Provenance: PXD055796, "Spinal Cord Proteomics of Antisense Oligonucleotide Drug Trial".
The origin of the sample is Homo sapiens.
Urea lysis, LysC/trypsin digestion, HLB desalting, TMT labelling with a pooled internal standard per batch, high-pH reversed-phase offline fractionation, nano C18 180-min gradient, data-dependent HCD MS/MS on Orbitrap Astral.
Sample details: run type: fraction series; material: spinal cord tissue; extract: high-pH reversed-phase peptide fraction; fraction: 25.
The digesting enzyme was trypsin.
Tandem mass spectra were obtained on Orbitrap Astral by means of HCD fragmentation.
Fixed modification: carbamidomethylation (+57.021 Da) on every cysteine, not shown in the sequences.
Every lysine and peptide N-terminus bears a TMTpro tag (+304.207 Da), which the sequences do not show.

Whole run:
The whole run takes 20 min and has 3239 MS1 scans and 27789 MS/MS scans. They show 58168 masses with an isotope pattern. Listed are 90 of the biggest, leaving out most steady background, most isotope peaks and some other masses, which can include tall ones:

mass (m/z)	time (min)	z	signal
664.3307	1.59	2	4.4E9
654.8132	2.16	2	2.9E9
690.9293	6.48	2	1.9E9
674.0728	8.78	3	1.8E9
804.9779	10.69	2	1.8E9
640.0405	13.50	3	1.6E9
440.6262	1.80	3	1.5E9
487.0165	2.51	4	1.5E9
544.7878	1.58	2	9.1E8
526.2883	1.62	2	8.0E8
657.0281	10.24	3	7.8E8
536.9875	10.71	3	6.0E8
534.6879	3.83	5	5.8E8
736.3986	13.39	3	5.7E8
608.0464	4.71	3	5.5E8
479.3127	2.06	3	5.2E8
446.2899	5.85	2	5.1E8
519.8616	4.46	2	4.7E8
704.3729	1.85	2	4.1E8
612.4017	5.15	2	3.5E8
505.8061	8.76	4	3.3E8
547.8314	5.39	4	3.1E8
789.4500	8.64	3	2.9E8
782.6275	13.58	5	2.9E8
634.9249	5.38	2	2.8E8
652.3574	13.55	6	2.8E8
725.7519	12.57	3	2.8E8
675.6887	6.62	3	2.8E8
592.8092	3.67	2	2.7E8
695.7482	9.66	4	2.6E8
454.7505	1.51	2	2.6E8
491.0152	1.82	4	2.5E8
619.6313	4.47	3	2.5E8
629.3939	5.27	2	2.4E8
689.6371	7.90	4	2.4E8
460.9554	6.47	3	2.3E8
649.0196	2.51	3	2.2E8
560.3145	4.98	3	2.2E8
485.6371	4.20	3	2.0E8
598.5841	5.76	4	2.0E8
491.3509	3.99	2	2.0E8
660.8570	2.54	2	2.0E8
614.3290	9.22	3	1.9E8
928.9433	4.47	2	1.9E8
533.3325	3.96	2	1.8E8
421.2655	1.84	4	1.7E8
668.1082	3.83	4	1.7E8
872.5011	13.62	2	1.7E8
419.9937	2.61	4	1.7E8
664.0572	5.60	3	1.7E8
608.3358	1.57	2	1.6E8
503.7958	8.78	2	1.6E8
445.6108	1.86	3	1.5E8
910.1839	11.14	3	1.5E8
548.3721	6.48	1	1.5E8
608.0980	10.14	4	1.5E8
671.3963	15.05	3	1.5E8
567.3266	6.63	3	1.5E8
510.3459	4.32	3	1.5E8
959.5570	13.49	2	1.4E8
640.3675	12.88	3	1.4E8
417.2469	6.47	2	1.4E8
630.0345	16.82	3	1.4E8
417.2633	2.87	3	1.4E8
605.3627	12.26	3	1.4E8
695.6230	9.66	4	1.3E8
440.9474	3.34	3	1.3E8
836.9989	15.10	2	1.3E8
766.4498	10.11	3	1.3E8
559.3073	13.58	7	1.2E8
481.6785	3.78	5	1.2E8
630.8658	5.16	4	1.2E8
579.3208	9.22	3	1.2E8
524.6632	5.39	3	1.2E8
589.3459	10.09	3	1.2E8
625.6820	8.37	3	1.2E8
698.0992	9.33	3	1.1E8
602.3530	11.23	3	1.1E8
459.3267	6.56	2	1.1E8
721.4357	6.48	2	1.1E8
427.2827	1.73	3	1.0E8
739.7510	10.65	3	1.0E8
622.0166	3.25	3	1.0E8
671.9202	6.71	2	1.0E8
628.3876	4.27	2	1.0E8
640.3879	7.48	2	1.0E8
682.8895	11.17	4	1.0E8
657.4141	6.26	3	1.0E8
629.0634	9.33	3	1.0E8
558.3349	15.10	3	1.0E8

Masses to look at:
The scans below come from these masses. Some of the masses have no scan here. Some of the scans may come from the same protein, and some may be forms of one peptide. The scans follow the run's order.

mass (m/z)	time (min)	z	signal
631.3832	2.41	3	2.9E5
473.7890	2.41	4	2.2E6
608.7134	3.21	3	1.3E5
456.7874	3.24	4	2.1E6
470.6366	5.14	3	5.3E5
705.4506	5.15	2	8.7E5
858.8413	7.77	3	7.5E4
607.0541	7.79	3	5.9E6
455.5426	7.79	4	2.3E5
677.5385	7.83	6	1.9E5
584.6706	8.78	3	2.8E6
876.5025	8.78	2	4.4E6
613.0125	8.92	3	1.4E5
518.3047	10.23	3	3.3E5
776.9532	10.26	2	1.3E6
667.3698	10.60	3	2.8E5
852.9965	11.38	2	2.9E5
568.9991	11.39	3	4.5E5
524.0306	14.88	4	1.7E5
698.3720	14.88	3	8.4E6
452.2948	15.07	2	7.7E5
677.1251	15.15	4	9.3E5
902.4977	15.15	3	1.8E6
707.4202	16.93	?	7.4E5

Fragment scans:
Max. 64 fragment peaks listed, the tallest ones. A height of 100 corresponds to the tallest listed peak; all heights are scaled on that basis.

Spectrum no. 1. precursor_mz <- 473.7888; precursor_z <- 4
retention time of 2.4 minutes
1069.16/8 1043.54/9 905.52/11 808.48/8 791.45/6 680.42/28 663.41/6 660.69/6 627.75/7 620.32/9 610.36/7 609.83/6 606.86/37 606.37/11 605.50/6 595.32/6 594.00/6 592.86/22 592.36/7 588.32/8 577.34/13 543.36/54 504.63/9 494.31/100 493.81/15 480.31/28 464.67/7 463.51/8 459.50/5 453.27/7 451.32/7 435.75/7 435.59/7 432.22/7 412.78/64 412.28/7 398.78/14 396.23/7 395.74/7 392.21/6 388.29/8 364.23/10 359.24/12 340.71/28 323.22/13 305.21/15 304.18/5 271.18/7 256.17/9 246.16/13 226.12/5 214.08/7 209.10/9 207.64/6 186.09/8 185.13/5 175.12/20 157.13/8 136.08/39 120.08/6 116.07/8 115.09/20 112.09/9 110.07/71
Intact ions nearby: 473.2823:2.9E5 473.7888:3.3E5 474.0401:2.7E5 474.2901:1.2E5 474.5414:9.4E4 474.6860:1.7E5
Leading candidate: SKYPQHALALR (prob. 0.99)
Protein: SRC kinase signaling inhibitor 1 (SRCIN1, Q9C0H9)
Annotation: 175.12 -> y1; 359.24 -> y3; 543.36 -> y5; 680.42 -> y6; 340.71 -> y6++; 808.48 -> y7; 905.52 -> y8; 453.27 -> y8++; 412.78 -> b2++; 494.31 -> b3++; 606.86 -> b5++; 271.18 -> y2-NH3; 791.45 -> y7-NH3; 396.23 -> y7-NH3++; 157.13 -> int AL-CO; 185.13 -> int AL; 209.10 -> int HA; 226.12 -> int PQ; 256.17 -> int ALA; 110.07 -> imm H; 112.09 -> imm R-NH3; 136.08 -> imm Y; 305.21 -> cleaved tag

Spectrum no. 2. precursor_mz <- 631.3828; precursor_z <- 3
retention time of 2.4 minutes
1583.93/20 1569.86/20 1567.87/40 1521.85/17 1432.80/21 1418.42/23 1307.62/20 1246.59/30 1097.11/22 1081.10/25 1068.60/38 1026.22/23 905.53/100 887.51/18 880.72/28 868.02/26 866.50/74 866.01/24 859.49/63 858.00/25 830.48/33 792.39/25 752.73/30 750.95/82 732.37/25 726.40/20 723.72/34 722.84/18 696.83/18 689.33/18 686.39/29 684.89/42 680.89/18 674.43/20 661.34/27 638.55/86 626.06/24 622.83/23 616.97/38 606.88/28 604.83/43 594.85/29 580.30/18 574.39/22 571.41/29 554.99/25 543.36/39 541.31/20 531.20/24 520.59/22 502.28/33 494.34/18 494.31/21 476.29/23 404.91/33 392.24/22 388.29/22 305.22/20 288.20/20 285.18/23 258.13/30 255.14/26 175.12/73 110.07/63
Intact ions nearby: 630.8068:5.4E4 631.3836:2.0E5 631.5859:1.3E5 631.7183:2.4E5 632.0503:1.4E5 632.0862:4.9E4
The same neutral mass as scan 1, in a different charge state and at about the same time. Recurring here: that scan's b3++, y1, y5 and y8.
Leading candidate: SKYPQHALALR (prob. 0.98)
Protein: SRC kinase signaling inhibitor 1 (SRCIN1, Q9C0H9)
Annotation: 175.12 -> y1; 288.20 -> y2; 543.36 -> y5; 905.53 -> y8; 1068.60 -> y9; 750.95 -> y10++; 392.24 -> b1; 494.31 -> b3++; 110.07 -> imm H; 305.22 -> cleaved tag

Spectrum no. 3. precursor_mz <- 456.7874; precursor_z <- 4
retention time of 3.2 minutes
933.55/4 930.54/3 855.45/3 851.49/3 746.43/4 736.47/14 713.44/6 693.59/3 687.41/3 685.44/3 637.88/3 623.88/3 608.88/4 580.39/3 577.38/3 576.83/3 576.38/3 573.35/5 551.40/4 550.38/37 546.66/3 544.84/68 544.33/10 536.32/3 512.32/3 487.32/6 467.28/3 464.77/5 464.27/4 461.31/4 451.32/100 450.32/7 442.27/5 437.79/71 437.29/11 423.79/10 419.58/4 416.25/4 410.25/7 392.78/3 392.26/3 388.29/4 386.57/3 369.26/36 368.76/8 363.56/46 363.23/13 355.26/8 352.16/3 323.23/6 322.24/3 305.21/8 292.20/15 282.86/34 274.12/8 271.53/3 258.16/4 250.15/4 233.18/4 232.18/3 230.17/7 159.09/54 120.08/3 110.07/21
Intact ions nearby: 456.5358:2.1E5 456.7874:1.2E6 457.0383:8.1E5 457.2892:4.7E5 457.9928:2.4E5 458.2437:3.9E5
Leading candidate: KHVDWVK (prob. 0.98)
Protein: Adenylyl cyclase-associated protein 1 (CAP1, Q01518)
Annotation: 451.32 -> y1; 550.38 -> y2; 736.47 -> y3; 851.49 -> y4; 369.26 -> b1++; 437.79 -> b2++; 292.20 -> b2+++; 487.32 -> b3++; 544.84 -> b4++; 363.56 -> b4+++; 637.88 -> b5++; 687.41 -> b6++; 933.55 -> y5-NH3; 467.28 -> y5-NH3++; 536.32 -> b4-NH3++; 352.16 -> int HVD; 110.07 -> imm H; 159.09 -> imm W; 305.21 -> cleaved tag

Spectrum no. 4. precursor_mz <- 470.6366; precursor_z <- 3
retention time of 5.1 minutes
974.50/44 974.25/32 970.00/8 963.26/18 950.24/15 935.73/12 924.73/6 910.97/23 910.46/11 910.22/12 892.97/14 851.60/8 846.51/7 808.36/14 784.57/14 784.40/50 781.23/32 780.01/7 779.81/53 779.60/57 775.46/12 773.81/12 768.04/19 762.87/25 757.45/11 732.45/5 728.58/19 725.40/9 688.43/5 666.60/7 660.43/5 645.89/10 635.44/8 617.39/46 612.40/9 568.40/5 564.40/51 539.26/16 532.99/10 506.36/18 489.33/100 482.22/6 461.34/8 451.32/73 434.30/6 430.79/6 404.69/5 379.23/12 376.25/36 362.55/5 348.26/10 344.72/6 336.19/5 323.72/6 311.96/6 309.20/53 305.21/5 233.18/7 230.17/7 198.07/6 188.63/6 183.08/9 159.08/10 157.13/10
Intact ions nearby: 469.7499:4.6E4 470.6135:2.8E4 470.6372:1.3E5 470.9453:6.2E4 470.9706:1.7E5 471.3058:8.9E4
Leading candidate: ALQASALK (prob. 0.99)
Protein: Fructose-bisphosphate aldolase A (ALDOA, P04075)
Annotation: 451.32 -> y1; 564.40 -> y2; 635.44 -> y3; 376.25 -> b1; 489.33 -> b2; 617.39 -> b3; 688.43 -> b4; 775.46 -> b5; 846.51 -> b6; 434.30 -> y1-NH3; 757.45 -> b5-H2O; 348.26 -> a1; 461.34 -> a2; 660.43 -> a4; 305.21 -> cleaved tag

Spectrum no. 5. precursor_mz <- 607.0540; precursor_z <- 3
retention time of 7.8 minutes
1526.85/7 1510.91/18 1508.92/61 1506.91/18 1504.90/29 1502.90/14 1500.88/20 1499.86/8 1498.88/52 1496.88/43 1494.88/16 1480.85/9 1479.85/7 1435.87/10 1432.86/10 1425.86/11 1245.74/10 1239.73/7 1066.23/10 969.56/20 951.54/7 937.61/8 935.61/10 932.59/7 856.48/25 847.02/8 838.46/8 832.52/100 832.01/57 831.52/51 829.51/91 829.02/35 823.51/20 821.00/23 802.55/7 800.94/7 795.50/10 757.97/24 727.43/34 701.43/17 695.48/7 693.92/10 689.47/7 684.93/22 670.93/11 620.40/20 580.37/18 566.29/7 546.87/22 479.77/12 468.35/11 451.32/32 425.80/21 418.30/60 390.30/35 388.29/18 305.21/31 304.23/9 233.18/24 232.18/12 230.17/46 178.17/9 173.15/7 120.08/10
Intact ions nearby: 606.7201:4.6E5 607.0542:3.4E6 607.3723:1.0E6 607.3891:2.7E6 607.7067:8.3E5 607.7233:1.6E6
Leading candidate: IKLEFEK (prob. 0.99)
Protein: Adenylate cyclase type 2 (ADCY2, Q08462)
Annotation: 451.32 -> y1; 580.37 -> y2; 727.43 -> y3; 856.48 -> y4; 969.56 -> y5; 701.43 -> y6++; 418.30 -> b1; 425.80 -> b2++; 546.87 -> b4++; 620.40 -> b5++; 684.93 -> b6++; 838.46 -> y4-H2O; 951.54 -> y5-H2O; 390.30 -> a1; 120.08 -> imm F; 305.21 -> cleaved tag

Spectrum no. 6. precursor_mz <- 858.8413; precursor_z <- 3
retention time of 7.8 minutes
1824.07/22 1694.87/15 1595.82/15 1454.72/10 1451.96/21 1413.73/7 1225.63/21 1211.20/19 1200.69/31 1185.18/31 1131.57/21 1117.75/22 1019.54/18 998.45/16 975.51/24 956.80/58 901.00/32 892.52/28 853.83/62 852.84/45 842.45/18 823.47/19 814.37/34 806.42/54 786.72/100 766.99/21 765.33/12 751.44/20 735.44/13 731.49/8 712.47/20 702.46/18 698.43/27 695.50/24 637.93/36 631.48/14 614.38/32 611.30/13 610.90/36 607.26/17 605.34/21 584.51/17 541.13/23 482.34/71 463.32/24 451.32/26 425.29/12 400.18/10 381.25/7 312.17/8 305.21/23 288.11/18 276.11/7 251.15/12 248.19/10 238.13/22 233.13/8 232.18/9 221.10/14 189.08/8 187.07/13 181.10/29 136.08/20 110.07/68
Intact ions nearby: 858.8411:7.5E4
Leading candidate: KIIPTLEEYQHYK (prob. 0.99)
Protein: a variant or close relative of Heterogeneous nuclear ribonucleoprotein K (HNRNPK, P61978)
Annotation: 451.32 -> y1; 614.38 -> y2; 751.44 -> y3; 1413.73 -> y8; 806.42 -> y10++; 482.34 -> b3++; 637.93 -> b6++; 702.46 -> b7++; 1824.07 -> b10; 852.84 -> precursor-H2O+++; 110.07 -> imm H; 136.08 -> imm Y; 305.21 -> cleaved tag

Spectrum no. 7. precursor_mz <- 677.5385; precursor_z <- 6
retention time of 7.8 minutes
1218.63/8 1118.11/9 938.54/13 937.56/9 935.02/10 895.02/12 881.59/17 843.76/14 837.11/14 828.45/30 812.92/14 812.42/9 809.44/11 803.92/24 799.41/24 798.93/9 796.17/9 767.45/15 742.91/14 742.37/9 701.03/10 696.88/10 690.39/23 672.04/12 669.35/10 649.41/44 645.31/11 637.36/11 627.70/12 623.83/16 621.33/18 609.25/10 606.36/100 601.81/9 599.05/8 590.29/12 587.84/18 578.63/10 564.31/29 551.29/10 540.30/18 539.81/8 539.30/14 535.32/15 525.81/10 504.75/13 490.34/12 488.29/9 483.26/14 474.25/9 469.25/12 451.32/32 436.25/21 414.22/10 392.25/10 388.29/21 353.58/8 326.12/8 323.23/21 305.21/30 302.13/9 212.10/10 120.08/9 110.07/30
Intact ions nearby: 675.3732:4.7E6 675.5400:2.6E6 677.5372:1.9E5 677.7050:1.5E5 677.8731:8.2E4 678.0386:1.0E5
Leading candidate: ALSDHHIYLEGTLLKPNM[Oxidation]VTPGHACTQK (prob. 0.85)
Protein: Fructose-bisphosphate aldolase A (ALDOA, P04075)
Annotation: 451.32 -> y1; 601.81 -> y8++; 828.45 -> b5; 483.26 -> b6++; 539.81 -> b7++; 621.33 -> b8++; 767.45 -> b15+++; 474.25 -> b6-H2O++; 812.42 -> b12-H2O++; 110.07 -> imm H; 305.21 -> cleaved tag; 812.92 -> b12-H2O++ 13C

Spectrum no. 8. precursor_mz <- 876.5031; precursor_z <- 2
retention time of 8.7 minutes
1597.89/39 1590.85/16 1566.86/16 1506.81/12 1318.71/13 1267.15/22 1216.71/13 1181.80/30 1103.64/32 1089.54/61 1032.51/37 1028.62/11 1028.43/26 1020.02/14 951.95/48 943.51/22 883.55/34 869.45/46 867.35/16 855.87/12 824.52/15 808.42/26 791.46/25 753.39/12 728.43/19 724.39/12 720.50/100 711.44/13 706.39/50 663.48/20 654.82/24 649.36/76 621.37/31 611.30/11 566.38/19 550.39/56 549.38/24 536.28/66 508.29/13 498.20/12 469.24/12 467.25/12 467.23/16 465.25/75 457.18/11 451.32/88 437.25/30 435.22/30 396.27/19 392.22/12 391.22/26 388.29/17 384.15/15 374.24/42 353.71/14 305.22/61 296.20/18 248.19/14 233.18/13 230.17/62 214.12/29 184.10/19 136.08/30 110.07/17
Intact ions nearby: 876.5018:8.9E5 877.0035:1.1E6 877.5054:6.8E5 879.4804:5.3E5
Leading candidate: CALGYYGIVK (prob. 0.99)
Protein: Laminin subunit alpha-2 (LAMA2, P24043)
Annotation: 451.32 -> y1; 550.39 -> y2; 663.48 -> y3; 720.50 -> y4; 883.55 -> y5; 1103.64 -> y7; 1216.71 -> y8; 465.25 -> b1; 536.28 -> b2; 649.36 -> b3; 706.39 -> b4; 869.45 -> b5; 1032.51 -> b6; 1089.54 -> b7; 437.25 -> a1; 508.29 -> a2; 621.37 -> a3; 384.15 -> int GYY; 136.08 -> imm Y; 305.22 -> cleaved tag

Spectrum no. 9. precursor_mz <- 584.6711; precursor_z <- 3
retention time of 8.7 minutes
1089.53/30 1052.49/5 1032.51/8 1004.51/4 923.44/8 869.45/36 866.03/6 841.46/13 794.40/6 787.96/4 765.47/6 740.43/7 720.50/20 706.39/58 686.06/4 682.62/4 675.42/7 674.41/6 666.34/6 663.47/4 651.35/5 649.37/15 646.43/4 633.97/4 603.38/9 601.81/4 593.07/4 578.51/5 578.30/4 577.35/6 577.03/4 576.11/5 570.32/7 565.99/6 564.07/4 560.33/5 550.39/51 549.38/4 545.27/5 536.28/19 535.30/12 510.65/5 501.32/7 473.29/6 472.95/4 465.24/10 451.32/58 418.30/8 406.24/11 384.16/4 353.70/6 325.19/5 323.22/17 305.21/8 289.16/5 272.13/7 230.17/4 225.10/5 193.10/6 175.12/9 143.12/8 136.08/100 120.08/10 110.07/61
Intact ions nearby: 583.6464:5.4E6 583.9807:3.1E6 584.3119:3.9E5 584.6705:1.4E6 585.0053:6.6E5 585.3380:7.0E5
Same neutral mass as scan 8, in a different charge state and at about the same time. Recurring here: scan 8's b4, b5, b6, b7, y1, y2, y3 and y4.
Leading candidate: CALGYYGIVK (prob. 0.99)
Protein: Laminin subunit alpha-2 (LAMA2, P24043)
Annotation: 451.32 -> y1; 550.39 -> y2; 663.47 -> y3; 720.50 -> y4; 465.24 -> b1; 536.28 -> b2; 649.37 -> b3; 706.39 -> b4; 869.45 -> b5; 1032.51 -> b6; 1089.53 -> b7; 841.46 -> a5; 1004.51 -> a6; 384.16 -> int GYY; 136.08 -> imm Y; 305.21 -> cleaved tag

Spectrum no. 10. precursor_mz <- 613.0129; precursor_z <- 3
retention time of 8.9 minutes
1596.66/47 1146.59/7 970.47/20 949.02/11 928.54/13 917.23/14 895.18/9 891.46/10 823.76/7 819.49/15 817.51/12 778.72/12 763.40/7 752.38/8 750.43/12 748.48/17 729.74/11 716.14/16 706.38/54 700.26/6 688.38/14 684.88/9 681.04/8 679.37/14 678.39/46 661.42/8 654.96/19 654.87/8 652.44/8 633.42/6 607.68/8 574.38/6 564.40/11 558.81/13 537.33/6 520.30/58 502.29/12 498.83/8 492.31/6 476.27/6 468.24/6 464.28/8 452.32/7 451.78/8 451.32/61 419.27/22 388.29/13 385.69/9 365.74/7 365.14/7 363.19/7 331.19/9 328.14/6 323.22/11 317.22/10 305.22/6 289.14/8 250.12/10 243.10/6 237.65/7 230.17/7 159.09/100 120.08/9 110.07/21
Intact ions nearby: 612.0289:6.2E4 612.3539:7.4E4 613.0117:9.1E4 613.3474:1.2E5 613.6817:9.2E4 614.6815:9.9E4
Leading candidate: NTWWQS[Dehydrated]PSIK (prob. 0.55) or NTWWQSPS[Dehydrated]IK (prob. 0.35)
The site of the modification is ambiguous.
Protein: Laminin subunit alpha-2 (LAMA2, P24043)
Annotation, assuming the first: 451.32 -> y1; 564.40 -> y2; 748.48 -> y4; 817.51 -> y5; 520.30 -> b2; 706.38 -> b3; 633.42 -> y3-H2O; 317.22 -> y3-H2O++; 365.74 -> y4-H2O++; 928.54 -> y6-NH3; 464.28 -> y6-H2O++; 502.29 -> b2-H2O; 688.38 -> b3-H2O; 492.31 -> a2; 678.39 -> a3; 159.09 -> imm W; 305.22 -> cleaved tag

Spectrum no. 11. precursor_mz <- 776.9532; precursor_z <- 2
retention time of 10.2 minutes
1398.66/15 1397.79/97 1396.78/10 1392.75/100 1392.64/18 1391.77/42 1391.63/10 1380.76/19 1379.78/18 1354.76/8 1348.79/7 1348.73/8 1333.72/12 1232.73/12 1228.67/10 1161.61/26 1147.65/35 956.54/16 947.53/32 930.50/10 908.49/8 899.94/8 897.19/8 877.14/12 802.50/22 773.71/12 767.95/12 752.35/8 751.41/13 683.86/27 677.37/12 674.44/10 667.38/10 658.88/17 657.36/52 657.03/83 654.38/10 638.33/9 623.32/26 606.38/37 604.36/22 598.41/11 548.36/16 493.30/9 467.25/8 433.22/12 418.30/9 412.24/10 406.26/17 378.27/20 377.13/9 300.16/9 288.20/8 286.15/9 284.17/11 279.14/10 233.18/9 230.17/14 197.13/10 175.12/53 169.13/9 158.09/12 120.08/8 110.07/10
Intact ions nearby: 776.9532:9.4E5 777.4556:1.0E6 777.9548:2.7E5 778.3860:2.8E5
Leading candidate: TSIPVLTSFGAR (prob. 0.99)
Protein: SRC kinase signaling inhibitor 1 (SRCIN1, Q9C0H9)
Annotation: 175.12 -> y1; 638.33 -> y6; 751.41 -> y7; 947.53 -> y9; 1147.65 -> y11; 406.26 -> b1; 493.30 -> b2; 606.38 -> b3; 802.50 -> b5; 158.09 -> y1-NH3; 286.15 -> y3-NH3; 433.22 -> y4-NH3; 930.50 -> y9-NH3; 1232.73 -> b9-H2O; 378.27 -> a1; 767.95 -> precursor-H2O++; 120.08 -> imm F

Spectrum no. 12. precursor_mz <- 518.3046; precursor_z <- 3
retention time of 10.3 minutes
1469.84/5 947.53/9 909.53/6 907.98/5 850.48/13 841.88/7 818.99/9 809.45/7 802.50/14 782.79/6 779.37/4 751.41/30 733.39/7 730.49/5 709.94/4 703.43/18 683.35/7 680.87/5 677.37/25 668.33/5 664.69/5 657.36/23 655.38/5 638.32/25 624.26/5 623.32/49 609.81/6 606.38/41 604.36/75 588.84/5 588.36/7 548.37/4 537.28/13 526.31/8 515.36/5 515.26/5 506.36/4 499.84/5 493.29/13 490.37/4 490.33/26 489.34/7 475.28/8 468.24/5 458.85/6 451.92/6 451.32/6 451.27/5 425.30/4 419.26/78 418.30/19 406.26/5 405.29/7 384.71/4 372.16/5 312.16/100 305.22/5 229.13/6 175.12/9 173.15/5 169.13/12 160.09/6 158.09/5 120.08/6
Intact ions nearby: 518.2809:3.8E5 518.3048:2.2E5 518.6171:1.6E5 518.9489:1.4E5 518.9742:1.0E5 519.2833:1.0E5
Same neutral mass as scan 11, in a different charge state and at about the same time. Recurring here: scan 11's b1, b2, b3, b5, y1, y6, y7 and y9.
Leading candidate: TSIPVLTSFGAR (prob. 0.99)
Protein: SRC kinase signaling inhibitor 1 (SRCIN1, Q9C0H9)
Annotation: 175.12 -> y1; 537.28 -> y5; 638.32 -> y6; 751.41 -> y7; 850.48 -> y8; 947.53 -> y9; 406.26 -> b1; 493.29 -> b2; 606.38 -> b3; 703.43 -> b4; 802.50 -> b5; 158.09 -> y1-NH3; 229.13 -> y2-NH3; 733.39 -> y7-H2O; 475.28 -> b2-H2O; 588.36 -> b3-H2O; 120.08 -> imm F; 305.22 -> cleaved tag

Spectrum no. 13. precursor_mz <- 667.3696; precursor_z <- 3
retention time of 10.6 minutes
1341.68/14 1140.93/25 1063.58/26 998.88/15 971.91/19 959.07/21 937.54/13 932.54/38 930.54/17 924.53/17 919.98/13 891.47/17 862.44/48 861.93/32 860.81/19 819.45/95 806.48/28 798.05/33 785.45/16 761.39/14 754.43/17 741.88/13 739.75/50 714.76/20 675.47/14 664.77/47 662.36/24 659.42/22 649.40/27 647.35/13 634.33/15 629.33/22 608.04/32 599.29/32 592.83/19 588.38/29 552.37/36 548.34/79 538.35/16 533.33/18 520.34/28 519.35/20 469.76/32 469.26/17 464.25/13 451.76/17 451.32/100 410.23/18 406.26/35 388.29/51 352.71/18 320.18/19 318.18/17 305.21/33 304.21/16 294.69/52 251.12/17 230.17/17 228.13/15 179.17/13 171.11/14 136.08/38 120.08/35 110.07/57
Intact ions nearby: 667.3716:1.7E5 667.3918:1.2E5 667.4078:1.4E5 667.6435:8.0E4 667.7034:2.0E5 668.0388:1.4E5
Leading candidate: TLNADLMMFAHK (prob. 0.99)
Protein: Laminin subunit alpha-2 (LAMA2, P24043)
Annotation: 451.32 -> y1; 588.38 -> y2; 294.69 -> y2++; 659.42 -> y3; 806.48 -> y4; 937.54 -> y5; 469.26 -> y5++; 406.26 -> b1; 519.35 -> b2; 819.45 -> b5; 932.54 -> b6; 1063.58 -> b7; 1341.68 -> b9; 110.07 -> imm H; 120.08 -> imm F; 305.21 -> cleaved tag

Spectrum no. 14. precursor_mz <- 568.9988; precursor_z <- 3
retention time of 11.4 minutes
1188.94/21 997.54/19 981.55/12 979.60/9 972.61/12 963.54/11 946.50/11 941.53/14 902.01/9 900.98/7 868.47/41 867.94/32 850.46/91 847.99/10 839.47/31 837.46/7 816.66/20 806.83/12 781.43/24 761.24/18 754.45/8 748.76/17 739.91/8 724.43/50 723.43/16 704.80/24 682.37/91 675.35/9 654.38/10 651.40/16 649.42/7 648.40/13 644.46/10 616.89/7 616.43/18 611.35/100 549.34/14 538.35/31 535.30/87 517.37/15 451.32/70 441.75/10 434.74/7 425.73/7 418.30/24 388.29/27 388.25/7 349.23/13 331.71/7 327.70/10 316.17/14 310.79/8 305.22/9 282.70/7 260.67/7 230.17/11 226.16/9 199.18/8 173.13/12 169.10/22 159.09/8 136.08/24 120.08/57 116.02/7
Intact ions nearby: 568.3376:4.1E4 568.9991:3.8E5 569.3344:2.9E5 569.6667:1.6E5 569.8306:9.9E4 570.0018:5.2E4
Leading candidate: TEFVSLLCK (prob. 0.99)
Protein: Unconventional myosin-If (MYO1F, O00160)
Annotation: 451.32 -> y1; 226.16 -> y1++; 611.35 -> y2; 724.43 -> y3; 535.30 -> b2; 682.37 -> b3; 781.43 -> b4; 868.47 -> b5; 981.55 -> b6; 850.46 -> b5-H2O; 963.54 -> b6-H2O; 654.38 -> a3; 120.08 -> imm F; 305.22 -> cleaved tag

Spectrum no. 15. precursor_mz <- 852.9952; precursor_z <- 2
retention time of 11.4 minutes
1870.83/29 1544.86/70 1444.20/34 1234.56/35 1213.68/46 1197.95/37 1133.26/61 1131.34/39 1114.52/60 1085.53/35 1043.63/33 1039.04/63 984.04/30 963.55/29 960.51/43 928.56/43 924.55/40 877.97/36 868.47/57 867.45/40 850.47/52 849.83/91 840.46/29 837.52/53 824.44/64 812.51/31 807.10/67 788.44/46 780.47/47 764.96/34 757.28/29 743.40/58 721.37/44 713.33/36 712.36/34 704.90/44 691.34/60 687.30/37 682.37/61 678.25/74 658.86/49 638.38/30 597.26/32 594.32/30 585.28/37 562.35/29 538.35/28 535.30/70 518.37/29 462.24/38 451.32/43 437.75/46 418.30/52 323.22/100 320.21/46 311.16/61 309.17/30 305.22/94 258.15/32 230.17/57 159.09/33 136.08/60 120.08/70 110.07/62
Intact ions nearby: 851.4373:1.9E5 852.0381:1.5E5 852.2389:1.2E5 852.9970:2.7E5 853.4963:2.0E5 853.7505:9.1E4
The same neutral mass as scan 14, in a different charge state and at about the same time. Recurring here: scan 14's b2, b3, b5 and y1.
Leading candidate: TEFVSLLCK (prob. 0.99)
Protein: Unconventional myosin-If (MYO1F, O00160)
Annotation: 451.32 -> y1; 837.52 -> y4; 924.55 -> y5; 535.30 -> b2; 682.37 -> b3; 868.47 -> b5; 594.32 -> y2-NH3; 850.47 -> b5-H2O; 963.55 -> b6-H2O; 120.08 -> imm F

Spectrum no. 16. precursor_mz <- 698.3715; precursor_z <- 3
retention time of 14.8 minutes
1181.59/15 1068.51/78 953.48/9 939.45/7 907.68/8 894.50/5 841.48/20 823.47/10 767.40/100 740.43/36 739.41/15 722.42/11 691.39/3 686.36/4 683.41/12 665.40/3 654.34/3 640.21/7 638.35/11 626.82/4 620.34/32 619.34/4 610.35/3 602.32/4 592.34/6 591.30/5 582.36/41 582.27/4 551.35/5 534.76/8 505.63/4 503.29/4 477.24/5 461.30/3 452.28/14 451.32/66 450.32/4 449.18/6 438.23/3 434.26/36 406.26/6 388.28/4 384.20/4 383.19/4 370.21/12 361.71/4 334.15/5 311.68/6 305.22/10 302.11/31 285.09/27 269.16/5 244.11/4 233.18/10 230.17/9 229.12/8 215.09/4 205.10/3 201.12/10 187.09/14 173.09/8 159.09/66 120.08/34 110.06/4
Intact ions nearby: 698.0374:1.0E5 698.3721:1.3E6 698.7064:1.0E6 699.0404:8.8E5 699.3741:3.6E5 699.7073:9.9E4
Leading candidate: EWFWDLATGTMK (prob. 0.99)
Protein: Hemopexin (HPX, P02790)
Annotation: 451.32 -> y1; 582.36 -> y2; 683.41 -> y3; 740.43 -> y4; 841.48 -> y5; 434.26 -> b1; 620.34 -> b2; 767.40 -> b3; 953.48 -> b4; 1068.51 -> b5; 1181.59 -> b6; 665.40 -> y3-H2O; 722.42 -> y4-H2O; 361.71 -> y4-H2O++; 823.47 -> y5-H2O; 894.50 -> y6-H2O; 602.32 -> b2-H2O; 406.26 -> a1; 592.34 -> a2; 739.41 -> a3; 173.09 -> int AT; 201.12 -> int DL-CO; 229.12 -> int DL; 302.11 -> int WD; 334.15 -> int WF; 449.18 -> int FWD; 120.08 -> imm F; 159.09 -> imm W; 305.22 -> cleaved tag

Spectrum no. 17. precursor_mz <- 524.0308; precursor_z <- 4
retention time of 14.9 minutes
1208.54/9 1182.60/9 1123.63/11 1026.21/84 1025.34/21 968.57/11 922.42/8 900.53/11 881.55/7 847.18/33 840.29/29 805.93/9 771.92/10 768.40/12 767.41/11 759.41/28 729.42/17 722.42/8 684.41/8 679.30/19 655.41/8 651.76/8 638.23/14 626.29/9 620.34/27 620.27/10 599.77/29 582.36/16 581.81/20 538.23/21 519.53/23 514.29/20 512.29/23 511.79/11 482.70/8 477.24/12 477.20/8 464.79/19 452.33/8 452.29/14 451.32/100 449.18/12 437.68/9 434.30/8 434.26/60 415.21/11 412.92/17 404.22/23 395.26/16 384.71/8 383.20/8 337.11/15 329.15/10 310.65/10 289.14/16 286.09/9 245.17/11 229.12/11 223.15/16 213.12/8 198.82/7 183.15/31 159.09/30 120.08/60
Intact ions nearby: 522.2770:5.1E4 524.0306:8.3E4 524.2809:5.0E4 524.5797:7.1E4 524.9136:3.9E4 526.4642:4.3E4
Same neutral mass as scan 16, at another charge and at about the same time. The peaks in common include scan 16's b1, b2, b3, y1 and y2.
Leading candidate: EWFWDLATGTMK (prob. 0.90)
Protein: Hemopexin (HPX, P02790)
Annotation: 451.32 -> y1; 582.36 -> y2; 434.26 -> b1; 620.34 -> b2; 767.41 -> b3; 434.30 -> y1-NH3; 722.42 -> y4-H2O; 519.53 -> precursor-H2O++++; 449.18 -> int FWD; 120.08 -> imm F; 159.09 -> imm W

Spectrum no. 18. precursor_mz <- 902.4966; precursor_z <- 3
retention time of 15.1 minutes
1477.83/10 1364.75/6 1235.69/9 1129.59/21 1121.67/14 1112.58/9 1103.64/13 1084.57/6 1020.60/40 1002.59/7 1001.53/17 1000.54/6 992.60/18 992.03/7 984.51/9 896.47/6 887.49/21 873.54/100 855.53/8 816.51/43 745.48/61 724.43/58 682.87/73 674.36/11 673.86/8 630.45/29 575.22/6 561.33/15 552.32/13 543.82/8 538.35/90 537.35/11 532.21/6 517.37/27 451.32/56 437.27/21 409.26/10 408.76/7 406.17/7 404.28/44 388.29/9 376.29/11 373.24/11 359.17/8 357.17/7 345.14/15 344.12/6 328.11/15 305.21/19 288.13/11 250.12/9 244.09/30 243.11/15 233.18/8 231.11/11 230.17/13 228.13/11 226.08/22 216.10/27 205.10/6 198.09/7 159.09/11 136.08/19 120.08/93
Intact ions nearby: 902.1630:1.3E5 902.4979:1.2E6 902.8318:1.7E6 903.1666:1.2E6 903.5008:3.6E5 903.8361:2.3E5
Leading candidate: VLLDAGFTNELVQNYWSK (prob. 0.99)
Protein: Voltage-dependent calcium channel subunit alpha-2/delta-1 (CACNA2D1, P54289)
Annotation: 451.32 -> y1; 538.35 -> y2; 724.43 -> y3; 887.49 -> y4; 1001.53 -> y5; 1129.59 -> y6; 404.28 -> b1; 517.37 -> b2; 630.45 -> b3; 745.48 -> b4; 816.51 -> b5; 873.54 -> b6; 1020.60 -> b7; 1235.69 -> b9; 1477.83 -> b11; 984.51 -> y5-NH3; 1112.58 -> y6-NH3; 855.53 -> b6-H2O; 1002.59 -> b7-H2O; 1103.64 -> b8-H2O; 376.29 -> a1; 992.60 -> a7; 198.09 -> int TN-H2O; 205.10 -> int GF; 216.10 -> int TN; 226.08 -> int NE-H2O; 228.13 -> int VQ; 243.11 -> int QN; 244.09 -> int NE; 345.14 -> int TNE; 357.17 -> int NEL; 406.17 -> int QNY; 120.08 -> imm F; 136.08 -> imm Y; 159.09 -> imm W; 305.21 -> cleaved tag

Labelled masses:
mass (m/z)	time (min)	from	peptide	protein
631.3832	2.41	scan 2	SKYPQHALALR	SRCIN1
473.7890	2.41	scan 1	SKYPQHALALR	SRCIN1
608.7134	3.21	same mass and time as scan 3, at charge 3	KHVDWVK	CAP1
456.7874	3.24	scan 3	KHVDWVK	CAP1
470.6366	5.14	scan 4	ALQASALK	ALDOA
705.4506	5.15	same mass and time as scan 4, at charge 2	ALQASALK	ALDOA
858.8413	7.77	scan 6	KIIPTLEEYQHYK	a variant or close relative of HNRNPK
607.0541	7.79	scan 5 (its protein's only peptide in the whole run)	IKLEFEK	ADCY2 (rests on one peptide)
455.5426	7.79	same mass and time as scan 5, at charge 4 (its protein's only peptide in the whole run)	IKLEFEK	ADCY2 (rests on one peptide)
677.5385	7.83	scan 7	ALSDHHIYLEGTLLKPNM[Oxidation]VTPGHACTQK	ALDOA
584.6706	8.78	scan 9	CALGYYGIVK	LAMA2
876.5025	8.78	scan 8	CALGYYGIVK	LAMA2
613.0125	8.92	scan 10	NTWWQS[Dehydrated]PSIK (site uncertain)	LAMA2
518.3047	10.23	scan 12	TSIPVLTSFGAR	SRCIN1
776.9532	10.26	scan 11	TSIPVLTSFGAR	SRCIN1
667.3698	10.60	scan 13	TLNADLMMFAHK	LAMA2
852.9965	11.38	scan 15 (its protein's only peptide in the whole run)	TEFVSLLCK	MYO1F (rests on one peptide)
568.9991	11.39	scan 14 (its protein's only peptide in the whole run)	TEFVSLLCK	MYO1F (rests on one peptide)
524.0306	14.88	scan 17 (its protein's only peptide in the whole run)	EWFWDLATGTMK	HPX (rests on one peptide)
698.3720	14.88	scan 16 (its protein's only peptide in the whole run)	EWFWDLATGTMK	HPX (rests on one peptide)
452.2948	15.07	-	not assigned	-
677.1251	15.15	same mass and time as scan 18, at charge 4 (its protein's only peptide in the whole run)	VLLDAGFTNELVQNYWSK	CACNA2D1 (rests on one peptide)
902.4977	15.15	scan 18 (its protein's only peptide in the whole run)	VLLDAGFTNELVQNYWSK	CACNA2D1 (rests on one peptide)
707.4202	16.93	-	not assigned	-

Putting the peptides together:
- Scans 1, 2, 11 and 12: 2 peptides of SRC kinase signaling inhibitor 1 (SRCIN1, Q9C0H9). These scans cover residues 89-99 and 1166-1177 of its 1183 residues.
- Scans 4 and 7: 2 peptides of Fructose-bisphosphate aldolase A (ALDOA, P04075). These scans cover residues 216-243 and 305-312 of its 364 residues.
- Scans 8, 9, 10 and 13: 3 peptides of Laminin subunit alpha-2 (LAMA2, P24043). These scans cover residues 107-116, 250-261 and 1451-1460 of its 3122 residues.